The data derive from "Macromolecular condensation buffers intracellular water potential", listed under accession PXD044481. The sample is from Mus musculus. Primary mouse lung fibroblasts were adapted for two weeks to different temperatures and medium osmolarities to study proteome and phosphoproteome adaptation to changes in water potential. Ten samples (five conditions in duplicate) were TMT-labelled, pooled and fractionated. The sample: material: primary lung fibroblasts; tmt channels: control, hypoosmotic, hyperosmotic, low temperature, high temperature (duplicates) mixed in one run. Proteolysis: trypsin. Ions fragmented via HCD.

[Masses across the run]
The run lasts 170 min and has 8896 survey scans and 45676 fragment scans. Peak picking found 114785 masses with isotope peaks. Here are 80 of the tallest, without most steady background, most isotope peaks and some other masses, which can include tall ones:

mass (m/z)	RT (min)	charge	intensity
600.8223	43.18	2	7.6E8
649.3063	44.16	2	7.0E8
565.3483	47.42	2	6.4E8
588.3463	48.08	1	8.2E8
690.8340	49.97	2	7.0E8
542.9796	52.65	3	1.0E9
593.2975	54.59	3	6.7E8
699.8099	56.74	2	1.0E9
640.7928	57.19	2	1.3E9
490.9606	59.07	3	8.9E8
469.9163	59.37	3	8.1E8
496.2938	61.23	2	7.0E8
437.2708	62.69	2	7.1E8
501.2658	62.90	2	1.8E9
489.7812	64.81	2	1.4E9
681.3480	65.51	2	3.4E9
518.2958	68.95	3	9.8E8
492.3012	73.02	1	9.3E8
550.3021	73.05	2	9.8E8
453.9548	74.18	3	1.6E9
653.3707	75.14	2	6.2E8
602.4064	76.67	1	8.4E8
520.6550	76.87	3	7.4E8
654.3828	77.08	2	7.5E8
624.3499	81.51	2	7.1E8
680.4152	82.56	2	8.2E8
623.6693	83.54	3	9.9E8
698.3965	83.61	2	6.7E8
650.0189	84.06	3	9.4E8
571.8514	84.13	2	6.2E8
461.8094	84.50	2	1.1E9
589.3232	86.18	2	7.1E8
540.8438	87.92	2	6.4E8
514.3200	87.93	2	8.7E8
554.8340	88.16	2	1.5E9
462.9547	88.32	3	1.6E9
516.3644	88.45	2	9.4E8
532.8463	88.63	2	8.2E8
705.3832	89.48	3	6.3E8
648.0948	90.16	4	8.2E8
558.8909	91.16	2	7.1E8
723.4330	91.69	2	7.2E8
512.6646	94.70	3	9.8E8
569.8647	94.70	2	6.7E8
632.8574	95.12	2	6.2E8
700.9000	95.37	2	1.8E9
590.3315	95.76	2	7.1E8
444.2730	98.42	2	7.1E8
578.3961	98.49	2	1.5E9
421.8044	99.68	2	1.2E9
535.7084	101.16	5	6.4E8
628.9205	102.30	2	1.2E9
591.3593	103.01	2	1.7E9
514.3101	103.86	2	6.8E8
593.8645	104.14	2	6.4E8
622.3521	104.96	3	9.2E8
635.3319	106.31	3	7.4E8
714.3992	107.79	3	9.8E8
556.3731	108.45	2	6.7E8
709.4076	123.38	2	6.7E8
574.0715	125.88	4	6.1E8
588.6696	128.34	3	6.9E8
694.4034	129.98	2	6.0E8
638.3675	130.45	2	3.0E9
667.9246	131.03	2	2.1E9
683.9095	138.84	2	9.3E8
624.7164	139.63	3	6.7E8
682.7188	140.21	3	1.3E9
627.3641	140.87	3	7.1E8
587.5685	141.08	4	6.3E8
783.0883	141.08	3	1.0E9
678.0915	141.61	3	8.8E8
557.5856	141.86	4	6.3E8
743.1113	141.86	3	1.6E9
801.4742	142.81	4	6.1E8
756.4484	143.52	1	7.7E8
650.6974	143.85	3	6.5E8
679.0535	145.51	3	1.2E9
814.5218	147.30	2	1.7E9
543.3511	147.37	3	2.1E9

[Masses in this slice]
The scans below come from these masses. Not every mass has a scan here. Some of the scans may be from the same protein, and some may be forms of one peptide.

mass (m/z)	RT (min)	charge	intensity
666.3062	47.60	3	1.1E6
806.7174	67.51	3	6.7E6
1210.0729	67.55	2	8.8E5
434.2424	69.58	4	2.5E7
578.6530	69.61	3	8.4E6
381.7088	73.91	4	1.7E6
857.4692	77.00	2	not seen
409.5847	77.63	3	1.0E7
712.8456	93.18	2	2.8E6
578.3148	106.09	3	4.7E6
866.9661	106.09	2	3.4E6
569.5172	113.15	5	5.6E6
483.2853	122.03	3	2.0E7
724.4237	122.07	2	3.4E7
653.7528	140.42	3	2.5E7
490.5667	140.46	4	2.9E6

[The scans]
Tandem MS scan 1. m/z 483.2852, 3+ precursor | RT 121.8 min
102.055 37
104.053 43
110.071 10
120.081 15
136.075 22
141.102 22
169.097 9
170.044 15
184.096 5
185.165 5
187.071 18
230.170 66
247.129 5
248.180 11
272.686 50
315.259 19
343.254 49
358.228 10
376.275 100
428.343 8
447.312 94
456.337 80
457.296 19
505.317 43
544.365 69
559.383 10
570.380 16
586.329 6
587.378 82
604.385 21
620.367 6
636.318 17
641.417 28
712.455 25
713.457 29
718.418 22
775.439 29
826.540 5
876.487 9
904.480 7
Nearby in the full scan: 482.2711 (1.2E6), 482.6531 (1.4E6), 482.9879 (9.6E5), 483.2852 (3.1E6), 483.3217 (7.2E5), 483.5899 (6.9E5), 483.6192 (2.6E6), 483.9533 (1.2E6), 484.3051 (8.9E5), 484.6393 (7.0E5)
Proposed peptides:
1. (+229.16)-LLMMGEPAK(+229.16) 0.99
Fragment matches: imm. E 102.055; imm. M 104.053; internal PA-CO 141.102; internal PA 169.097; internal GE 187.071; tag ion 230.170; y3++ 272.686; a1 315.259; b1 343.254; y1 376.275; a2 428.343; y2 447.312; b2 456.337; y3 544.365; a3 559.383; b3 587.378; b4 718.418; b5 775.439; a6 876.487; b6 904.480

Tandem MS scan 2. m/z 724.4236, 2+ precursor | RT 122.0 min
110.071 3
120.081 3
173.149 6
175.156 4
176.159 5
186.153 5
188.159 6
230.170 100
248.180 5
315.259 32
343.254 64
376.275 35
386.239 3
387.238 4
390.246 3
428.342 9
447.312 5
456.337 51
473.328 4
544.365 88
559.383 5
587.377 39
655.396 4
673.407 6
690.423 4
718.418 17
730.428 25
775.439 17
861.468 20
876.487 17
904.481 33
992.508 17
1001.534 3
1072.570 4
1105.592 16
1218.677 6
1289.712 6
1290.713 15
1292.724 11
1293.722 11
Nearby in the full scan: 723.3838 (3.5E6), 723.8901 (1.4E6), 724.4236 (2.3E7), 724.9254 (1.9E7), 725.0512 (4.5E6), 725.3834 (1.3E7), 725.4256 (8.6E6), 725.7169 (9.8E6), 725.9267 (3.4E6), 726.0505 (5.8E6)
The same neutral mass as scan 1, in a different charge state and at about the same time. The peaks in common include that scan's b2, b3, b4, b5, b6, y1, y2 and y3.
Proposed peptides:
1. (+229.16)-LLMMGEPAK(+229.16) 0.99
Fragment matches: tag ion 230.170; a1 315.259; b1 343.254; y1 376.275; a2 428.342; y2 447.312; b2 456.337; y3 544.365; a3 559.383; b3 587.377; y4-H2O 655.396; y4 673.407; a4 690.423; b4 718.418; y5 730.428; b5 775.439; y6 861.468; a6 876.487; b6 904.481; y7 992.508; b7 1001.534; b8 1072.570; y8 1105.592

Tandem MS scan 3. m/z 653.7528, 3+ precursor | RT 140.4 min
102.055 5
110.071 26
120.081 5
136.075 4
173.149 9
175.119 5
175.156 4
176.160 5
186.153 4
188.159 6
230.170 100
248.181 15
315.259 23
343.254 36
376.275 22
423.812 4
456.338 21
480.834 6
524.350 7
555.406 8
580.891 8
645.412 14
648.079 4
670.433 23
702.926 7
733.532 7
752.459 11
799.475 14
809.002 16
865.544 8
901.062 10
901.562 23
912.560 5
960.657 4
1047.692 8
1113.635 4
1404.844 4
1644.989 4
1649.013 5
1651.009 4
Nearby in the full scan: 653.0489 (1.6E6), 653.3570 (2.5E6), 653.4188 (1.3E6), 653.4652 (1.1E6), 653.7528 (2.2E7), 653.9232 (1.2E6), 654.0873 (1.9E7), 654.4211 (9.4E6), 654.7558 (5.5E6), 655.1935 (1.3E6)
Proposed peptides:
1. (+229.16)-IIVDELSNLK(+229.16)K(+229.16) 0.99
Fragment matches: imm. E 102.055; tag ion 230.170; a1 315.259; b1 343.254; y1 376.275; y3++ 423.812; b2 456.338; y4++ 480.834; y5++ 524.350; b3 555.406; y6++ 580.891; y7++ 645.412; p-NH3+++ 648.079; b4 670.433; y8++ 702.926; y2 733.532; y9++ 752.459; b5 799.475; y10++ 809.002; b6 912.560; y4 960.657; y5 1047.692; b8 1113.635; y8 1404.844

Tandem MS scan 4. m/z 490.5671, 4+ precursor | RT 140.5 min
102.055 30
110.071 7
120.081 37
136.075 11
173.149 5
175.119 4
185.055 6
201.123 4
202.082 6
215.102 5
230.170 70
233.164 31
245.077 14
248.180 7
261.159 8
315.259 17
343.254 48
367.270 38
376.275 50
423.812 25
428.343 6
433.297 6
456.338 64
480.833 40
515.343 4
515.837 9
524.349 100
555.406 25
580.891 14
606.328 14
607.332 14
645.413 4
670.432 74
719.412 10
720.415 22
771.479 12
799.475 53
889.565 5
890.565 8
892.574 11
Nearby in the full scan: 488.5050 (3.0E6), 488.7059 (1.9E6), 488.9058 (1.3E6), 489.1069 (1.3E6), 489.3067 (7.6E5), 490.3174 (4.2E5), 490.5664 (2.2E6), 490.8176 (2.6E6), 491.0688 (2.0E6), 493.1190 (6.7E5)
Same neutral mass as scan 3, in a different charge state and at about the same time. The peaks in common include scan 3's b4, b5, y1, y3++, y4++, y5++, y6++ and y7++.
Proposed peptides:
1. (+229.16)-IIVDELSNLK(+229.16)K(+229.16) 0.99
Fragment matches: imm. E 102.055; internal LS 201.123; internal SN 202.082; internal VD 215.102; tag ion 230.170; internal DE 245.077; a1 315.259; b1 343.254; y2++ 367.270; y1 376.275; y3++ 423.812; a2 428.343; b2 456.338; y4++ 480.833; y5-H2O++ 515.343; y5-NH3++ 515.837; y5++ 524.349; b3 555.406; y6++ 580.891; y7++ 645.413; b4 670.432; a5 771.479; b5 799.475

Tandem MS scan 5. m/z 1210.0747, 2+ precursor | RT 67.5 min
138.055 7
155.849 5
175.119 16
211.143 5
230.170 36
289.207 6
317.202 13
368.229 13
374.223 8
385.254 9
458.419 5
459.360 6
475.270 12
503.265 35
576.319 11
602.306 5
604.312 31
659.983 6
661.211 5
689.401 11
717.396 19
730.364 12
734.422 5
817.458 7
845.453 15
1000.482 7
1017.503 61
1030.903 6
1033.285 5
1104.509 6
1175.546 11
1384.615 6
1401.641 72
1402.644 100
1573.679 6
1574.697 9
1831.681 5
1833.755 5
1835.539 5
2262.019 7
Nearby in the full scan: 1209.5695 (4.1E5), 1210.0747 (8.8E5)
Proposed peptides:
1. (+229.16)-SGETLQGDPEAGSTEQGC(+57.02)PLR picked at isotope +1 0.99
Fragment matches: y1 175.119; internal PL 211.143; tag ion 230.170; a1 289.207; b1 317.202; y3-NH3 368.229; b2 374.223; y3 385.254; a3 475.270; b3 503.265; a4 576.319; y5 602.306; b4 604.312; a5 689.401; b5 717.396; y6 730.364; a6 817.458; b6 845.453; b8-NH3 1000.482; b8 1017.503; y10 1104.509; y11 1175.546; y13-NH3 1384.615; y13 1401.641; y13 isotope 1402.644; y15 1573.679

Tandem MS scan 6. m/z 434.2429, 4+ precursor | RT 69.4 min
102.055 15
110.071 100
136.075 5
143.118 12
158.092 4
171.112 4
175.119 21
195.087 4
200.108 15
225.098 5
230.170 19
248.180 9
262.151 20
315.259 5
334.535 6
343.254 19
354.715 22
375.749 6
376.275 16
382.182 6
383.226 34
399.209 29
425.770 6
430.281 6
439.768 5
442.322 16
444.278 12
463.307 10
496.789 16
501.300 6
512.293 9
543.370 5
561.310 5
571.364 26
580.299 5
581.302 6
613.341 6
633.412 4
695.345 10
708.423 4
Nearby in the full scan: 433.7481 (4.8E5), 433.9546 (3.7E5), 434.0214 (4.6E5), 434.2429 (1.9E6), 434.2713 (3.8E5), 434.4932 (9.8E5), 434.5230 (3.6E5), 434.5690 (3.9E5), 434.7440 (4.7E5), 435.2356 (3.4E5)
Proposed peptides:
1. (+229.16)-LVEHGLNETIHSR 0.99
Fragment matches: imm. E 102.055; imm. H 110.071; internal GL-CO 143.118; y1-NH3 158.092; internal GL 171.112; y1 175.119; internal HG 195.087; y3++ 200.108; internal HS 225.098; tag ion 230.170; y2 262.151; a1 315.259; b1 343.254; b4++ 354.715; y3-NH3 382.182; b5++ 383.226; y3 399.209; b6++ 439.768; b2 442.322; b7++ 496.789; y4 512.293; a3 543.370; b8++ 561.310; b3 571.364; y5 613.341; b4 708.423

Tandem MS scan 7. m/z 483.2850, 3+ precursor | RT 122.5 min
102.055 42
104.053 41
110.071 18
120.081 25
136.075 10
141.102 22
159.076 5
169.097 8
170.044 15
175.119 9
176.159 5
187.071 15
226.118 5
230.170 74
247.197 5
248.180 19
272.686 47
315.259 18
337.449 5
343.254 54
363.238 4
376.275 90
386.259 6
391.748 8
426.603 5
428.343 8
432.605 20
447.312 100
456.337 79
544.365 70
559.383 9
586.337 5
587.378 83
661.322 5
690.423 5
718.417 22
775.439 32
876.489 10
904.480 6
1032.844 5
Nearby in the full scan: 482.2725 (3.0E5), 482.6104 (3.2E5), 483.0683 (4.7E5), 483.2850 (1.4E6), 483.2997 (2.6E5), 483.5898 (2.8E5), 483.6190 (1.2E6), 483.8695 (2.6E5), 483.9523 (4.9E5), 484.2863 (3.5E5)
The same neutral mass as scan 2, in a different charge state. Recurring here: that scan's b2, b3, b4, b5, b6, y1, y2 and y3.
Proposed peptides:
1. (+229.16)-LLMMGEPAK(+229.16) 0.99
Fragment matches: imm. E 102.055; imm. M 104.053; internal PA-CO 141.102; internal GE-CO 159.076; internal PA 169.097; internal GE 187.071; tag ion 230.170; y3++ 272.686; a1 315.259; b1 343.254; y1 376.275; a2 428.343; y2 447.312; b2 456.337; y3 544.365; a3 559.383; b3 587.378; a4 690.423; b4 718.417; b5 775.439; a6 876.489; b6 904.480

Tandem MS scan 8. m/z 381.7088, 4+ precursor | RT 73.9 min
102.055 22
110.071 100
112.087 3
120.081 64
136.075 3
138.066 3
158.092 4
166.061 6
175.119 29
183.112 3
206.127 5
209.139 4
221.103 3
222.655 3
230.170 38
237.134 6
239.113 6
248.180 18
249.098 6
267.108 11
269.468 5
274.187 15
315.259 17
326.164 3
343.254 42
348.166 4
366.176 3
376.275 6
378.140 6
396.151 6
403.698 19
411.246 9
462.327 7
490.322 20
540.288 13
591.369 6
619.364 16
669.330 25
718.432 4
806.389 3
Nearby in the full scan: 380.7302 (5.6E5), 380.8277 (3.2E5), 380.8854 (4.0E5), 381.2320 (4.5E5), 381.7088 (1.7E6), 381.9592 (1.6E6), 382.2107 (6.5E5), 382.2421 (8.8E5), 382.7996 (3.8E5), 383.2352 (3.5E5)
Proposed peptides:
1. (+229.16)-LFEVHEEHVR 0.99
Fragment matches: imm. E 102.055; imm. H 110.071; imm. R-NH3 112.087; imm. F 120.081; y1-NH3 158.092; y1 175.119; y3++ 206.127; internal VH-CO 209.139; tag ion 230.170; internal VH 237.134; internal HE-CO 239.113; internal HE-H2O 249.098; internal HE 267.108; y6+++ 269.468; y2 274.187; a1 315.259; y5-H2O++ 326.164; b1 343.254; internal EVH-H2O 348.166; internal EVH 366.176; internal HEE-H2O 378.140; internal HEE 396.151; y6++ 403.698; y3 411.246; a2 462.327; b2 490.322; y4 540.288; a3 591.369; b3 619.364; y5 669.330; b4 718.432; y6 806.389

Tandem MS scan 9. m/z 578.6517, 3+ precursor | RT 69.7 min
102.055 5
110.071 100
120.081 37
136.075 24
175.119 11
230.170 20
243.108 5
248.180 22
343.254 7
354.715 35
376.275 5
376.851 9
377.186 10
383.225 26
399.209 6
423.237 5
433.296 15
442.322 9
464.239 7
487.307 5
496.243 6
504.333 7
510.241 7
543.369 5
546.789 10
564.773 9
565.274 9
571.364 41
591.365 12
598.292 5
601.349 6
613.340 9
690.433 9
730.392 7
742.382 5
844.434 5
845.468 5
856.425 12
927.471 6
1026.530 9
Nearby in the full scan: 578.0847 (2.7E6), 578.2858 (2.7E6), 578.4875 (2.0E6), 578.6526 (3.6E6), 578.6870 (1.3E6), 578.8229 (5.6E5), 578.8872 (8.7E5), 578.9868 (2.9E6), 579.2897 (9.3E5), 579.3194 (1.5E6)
The same neutral mass as scan 6, at another charge and at about the same time. The peaks in common include that scan's b1, b2, b3, b4++, b5++, y1, y3 and y5.
Proposed peptides:
1. (+229.16)-LVEHGLNETIHSR 0.99
Fragment matches: imm. E 102.055; imm. H 110.071; y1 175.119; tag ion 230.170; b1 343.254; b4++ 354.715; b5++ 383.225; y3 399.209; b2 442.322; a3 543.369; b3 571.364; y5 613.340; y6 742.382; y7 856.425; y9 1026.530

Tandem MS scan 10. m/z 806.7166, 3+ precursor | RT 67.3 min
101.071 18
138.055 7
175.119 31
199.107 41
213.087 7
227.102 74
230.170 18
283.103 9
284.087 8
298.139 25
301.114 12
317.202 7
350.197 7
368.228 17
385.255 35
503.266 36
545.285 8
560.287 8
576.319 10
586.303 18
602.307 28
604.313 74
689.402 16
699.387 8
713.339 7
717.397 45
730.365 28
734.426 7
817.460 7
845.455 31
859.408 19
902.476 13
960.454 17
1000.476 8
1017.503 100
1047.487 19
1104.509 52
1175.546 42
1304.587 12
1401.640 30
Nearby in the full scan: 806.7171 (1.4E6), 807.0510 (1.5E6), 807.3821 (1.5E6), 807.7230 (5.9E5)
Proposed peptides:
1. (+229.16)-SGETLQGDPEAGSTEQGC(+57.02)PLR 0.99
Fragment matches: imm. Q 101.071; y1 175.119; internal PE-CO 199.107; internal DP 213.087; internal PE 227.102; tag ion 230.170; internal PEA 298.139; internal QGD 301.114; b1 317.202; y3-NH3 368.228; y3 385.255; b3 503.266; y4 545.285; a4 576.319; b4-H2O 586.303; y5 602.307; b4 604.313; a5 689.402; b5-H2O 699.387; y6-NH3 713.339; b5 717.397; y6 730.365; a6 817.460; b6 845.455; y7 859.408; b7 902.476; y8 960.454; b8-NH3 1000.476; b8 1017.503; y9 1047.487; y10 1104.509; y11 1175.546; y12 1304.587; y13 1401.640

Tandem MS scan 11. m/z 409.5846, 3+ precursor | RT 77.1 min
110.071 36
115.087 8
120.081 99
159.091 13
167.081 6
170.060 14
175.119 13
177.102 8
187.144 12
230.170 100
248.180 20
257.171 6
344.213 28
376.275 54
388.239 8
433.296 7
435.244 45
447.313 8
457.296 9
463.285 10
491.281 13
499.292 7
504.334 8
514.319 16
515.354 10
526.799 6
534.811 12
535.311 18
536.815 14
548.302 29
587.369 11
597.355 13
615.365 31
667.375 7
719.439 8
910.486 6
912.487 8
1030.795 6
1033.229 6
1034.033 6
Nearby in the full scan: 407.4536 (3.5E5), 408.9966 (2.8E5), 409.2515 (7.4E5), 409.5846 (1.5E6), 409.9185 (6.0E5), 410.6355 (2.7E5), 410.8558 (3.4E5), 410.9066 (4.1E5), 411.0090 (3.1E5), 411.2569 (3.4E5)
Proposed peptides:
1. (+229.16)-GGFGFRK(+229.16) 0.95
Fragment matches: imm. F 120.081; tag ion 230.170; b2 344.213; y1 376.275; a3 463.285; b3 491.281; y2-NH3 515.354; b4 548.302; y4-NH3 719.439

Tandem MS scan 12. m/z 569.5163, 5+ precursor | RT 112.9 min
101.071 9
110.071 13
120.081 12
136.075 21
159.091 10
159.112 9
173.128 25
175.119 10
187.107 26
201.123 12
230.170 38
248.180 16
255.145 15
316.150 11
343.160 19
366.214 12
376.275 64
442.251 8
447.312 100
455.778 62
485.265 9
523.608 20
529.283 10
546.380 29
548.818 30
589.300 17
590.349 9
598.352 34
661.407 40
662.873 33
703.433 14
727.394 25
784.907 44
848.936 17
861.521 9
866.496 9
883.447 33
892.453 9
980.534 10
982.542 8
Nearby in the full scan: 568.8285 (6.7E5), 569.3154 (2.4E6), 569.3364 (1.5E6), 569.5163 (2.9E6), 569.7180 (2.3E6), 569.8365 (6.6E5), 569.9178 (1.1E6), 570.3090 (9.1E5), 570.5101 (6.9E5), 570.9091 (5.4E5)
Proposed peptides:
1. (+229.16)-K(+229.16)AHDWVEEDQSVVSIDVAK(+229.16) picked at isotope +1 0.99
Fragment matches: imm. Q 101.071; imm. H 110.071; imm. W 159.091; internal SV-CO 159.112; internal SI-CO 173.128; internal SV 187.107; internal SI 201.123; tag ion 230.170; internal SID 316.150; b5+++ 366.214; y1 376.275; b7+++ 442.251; y2 447.312; b4++ 455.778; b8+++ 485.265; b9+++ 523.608; y3 546.380; b5++ 548.818; b6++ 598.352; y4 661.407; b7++ 662.873; b8++ 727.394; b9++ 784.907; b10++ 848.936; y6 861.521; b11-H2O++ 883.447; b11++ 892.453

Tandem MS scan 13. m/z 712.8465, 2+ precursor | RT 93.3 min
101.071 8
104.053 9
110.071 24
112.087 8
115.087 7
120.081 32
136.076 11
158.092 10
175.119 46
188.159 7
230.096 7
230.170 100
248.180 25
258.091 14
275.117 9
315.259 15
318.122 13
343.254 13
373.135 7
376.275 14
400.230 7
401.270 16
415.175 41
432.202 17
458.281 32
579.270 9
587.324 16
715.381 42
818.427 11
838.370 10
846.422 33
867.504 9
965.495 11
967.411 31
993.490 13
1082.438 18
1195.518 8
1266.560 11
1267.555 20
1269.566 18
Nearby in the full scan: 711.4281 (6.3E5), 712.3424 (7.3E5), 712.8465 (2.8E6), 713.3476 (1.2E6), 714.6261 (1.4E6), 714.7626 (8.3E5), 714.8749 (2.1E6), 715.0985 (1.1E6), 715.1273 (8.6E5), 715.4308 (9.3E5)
Proposed peptides:
1. (+229.16)-IDEQMFPC(+57.02)R 0.99
Fragment matches: imm. Q 101.071; imm. M 104.053; imm. R-NH3 112.087; imm. F 120.081; y1-NH3 158.092; y1 175.119; internal PC(+57.02)-CO 230.096; tag ion 230.170; internal PC(+57.02) 258.091; a1 315.259; y2-NH3 318.122; b1 343.254; internal DEQ 373.135; y3-NH3 415.175; y3 432.202; b2 458.281; y4 579.270; b3 587.324; b4 715.381; a5 818.427; y6 838.370; b5 846.422; a6 965.495; y7 967.411; b6 993.490; y8 1082.438

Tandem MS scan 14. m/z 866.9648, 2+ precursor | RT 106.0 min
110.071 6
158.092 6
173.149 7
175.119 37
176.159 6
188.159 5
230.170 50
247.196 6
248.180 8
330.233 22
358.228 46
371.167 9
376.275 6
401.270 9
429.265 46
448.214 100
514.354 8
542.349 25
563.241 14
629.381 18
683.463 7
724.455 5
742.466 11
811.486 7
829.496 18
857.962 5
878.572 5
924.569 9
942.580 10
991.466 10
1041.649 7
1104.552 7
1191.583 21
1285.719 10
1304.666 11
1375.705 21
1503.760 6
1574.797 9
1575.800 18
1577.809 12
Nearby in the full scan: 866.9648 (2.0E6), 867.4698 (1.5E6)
Proposed peptides:
1. (+229.16)-QAISLSLVEDGSER 0.99
Fragment matches: y1-NH3 158.092; y1 175.119; tag ion 230.170; a1 330.233; b1 358.228; a2 401.270; b2 429.265; y4 448.214; a3 514.354; b3 542.349; y5 563.241; b4 629.381; b5-H2O 724.455; b5 742.466; b6-H2O 811.486; b6 829.496; p-H2O++ 857.962; b7-H2O 924.569; b7 942.580; y9 991.466; b8 1041.649; y10 1104.552; y11 1191.583; b10 1285.719; y12 1304.666; y13 1375.705

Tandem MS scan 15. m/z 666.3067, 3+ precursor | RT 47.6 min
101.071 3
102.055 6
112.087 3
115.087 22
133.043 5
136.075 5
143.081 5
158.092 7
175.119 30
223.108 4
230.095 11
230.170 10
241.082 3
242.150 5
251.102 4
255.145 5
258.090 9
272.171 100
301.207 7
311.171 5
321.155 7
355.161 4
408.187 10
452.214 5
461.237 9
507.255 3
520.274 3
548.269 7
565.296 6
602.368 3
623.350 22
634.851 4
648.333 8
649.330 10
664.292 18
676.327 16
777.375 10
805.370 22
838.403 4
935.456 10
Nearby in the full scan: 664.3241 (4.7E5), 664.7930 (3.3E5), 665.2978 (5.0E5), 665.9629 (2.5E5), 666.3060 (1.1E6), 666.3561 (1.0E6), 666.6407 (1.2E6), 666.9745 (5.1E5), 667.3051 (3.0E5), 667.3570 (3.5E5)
Proposed peptides:
1. (+229.16)-AC(+57.02)SQEPC(+57.02)PPEQPDPR 0.99
Fragment matches: imm. Q 101.071; imm. E 102.055; imm. R-NH3 112.087; imm. C(cam) 133.043; y1-NH3 158.092; y1 175.119; internal PC(+57.02)-CO 230.095; tag ion 230.170; y2-NH3 255.145; internal PC(+57.02) 258.090; y2 272.171; b1 301.207; internal QEP 355.161; internal PPEQ 452.214; b2 461.237; a3 520.274; b3 548.269; a4 648.333; internal PPEQPD 664.292; b4 676.327; a5 777.375; b5 805.370; y7 838.403; y8 935.456

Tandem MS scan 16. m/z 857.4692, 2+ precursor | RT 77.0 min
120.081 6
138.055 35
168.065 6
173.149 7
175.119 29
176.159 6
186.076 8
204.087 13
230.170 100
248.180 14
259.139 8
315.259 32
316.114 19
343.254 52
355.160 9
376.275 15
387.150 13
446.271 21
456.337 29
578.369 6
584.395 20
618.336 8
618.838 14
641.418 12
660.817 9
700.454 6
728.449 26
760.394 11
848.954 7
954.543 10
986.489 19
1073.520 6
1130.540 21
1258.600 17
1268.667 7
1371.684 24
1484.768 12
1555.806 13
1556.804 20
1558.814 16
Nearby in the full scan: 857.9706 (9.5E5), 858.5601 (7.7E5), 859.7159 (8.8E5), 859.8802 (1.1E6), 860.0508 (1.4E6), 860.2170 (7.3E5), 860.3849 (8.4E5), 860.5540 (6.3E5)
Proposed peptides:
1. (+229.16)-LLQGSPEQGEAVTR 0.99
Fragment matches: y1 175.119; tag ion 230.170; y2-NH3 259.139; a1 315.259; b1 343.254; internal PEQ 355.160; y4 446.271; b2 456.337; b3 584.395; b4 641.418; a5 700.454; b5 728.449; y7 760.394; p-NH3++ 848.954; b7 954.543; y9 986.489; y10 1073.520; y11 1130.540; y12 1258.600; b10 1268.667; y13 1371.684

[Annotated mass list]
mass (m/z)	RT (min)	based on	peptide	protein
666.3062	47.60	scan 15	(+229.16)-AC(+57.02)SQEPC(+57.02)PPEQPDPR	Adamtsl4
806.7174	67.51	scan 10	(+229.16)-SGETLQGDPEAGSTEQGC(+57.02)PLR	Adamtsl4
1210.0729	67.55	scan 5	(+229.16)-SGETLQGDPEAGSTEQGC(+57.02)PLR picked at isotope +1	Adamtsl4
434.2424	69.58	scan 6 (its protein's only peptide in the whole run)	(+229.16)-LVEHGLNETIHSR	Nup54 (rests on one peptide)
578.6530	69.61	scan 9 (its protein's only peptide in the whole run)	(+229.16)-LVEHGLNETIHSR	Nup54 (rests on one peptide)
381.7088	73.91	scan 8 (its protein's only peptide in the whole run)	(+229.16)-LFEVHEEHVR	Scyl3 (rests on one peptide)
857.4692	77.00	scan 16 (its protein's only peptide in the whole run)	(+229.16)-LLQGSPEQGEAVTR	Thumpd2 (rests on one peptide)
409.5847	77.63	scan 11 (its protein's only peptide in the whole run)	(+229.16)-GGFGFRK(+229.16)	Eif4h (rests on one peptide)
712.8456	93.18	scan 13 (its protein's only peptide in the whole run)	(+229.16)-IDEQMFPC(+57.02)R	Mkln1 (rests on one peptide)
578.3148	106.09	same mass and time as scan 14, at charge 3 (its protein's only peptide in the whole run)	(+229.16)-QAISLSLVEDGSER	Tjap1 (rests on one peptide)
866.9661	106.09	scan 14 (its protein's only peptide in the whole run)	(+229.16)-QAISLSLVEDGSER	Tjap1 (rests on one peptide)
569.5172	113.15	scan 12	(+229.16)-K(+229.16)AHDWVEEDQSVVSIDVAK(+229.16) picked at isotope +1	Fam114a1
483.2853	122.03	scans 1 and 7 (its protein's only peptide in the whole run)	(+229.16)-LLMMGEPAK(+229.16)	Nradd (rests on one peptide)
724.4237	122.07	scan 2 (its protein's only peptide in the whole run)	(+229.16)-LLMMGEPAK(+229.16)	Nradd (rests on one peptide)
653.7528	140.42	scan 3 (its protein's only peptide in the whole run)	(+229.16)-IIVDELSNLK(+229.16)K(+229.16)	Asdurf (rests on one peptide)
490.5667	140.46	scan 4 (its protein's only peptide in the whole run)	(+229.16)-IIVDELSNLK(+229.16)K(+229.16)	Asdurf (rests on one peptide)

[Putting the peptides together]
- Scans 5, 10 and 15: 2 peptides of ADAMTS-like protein 4 (Adamtsl4, Q80T21). These scans cover residues 337-351 and 836-856 of its 1036 residues.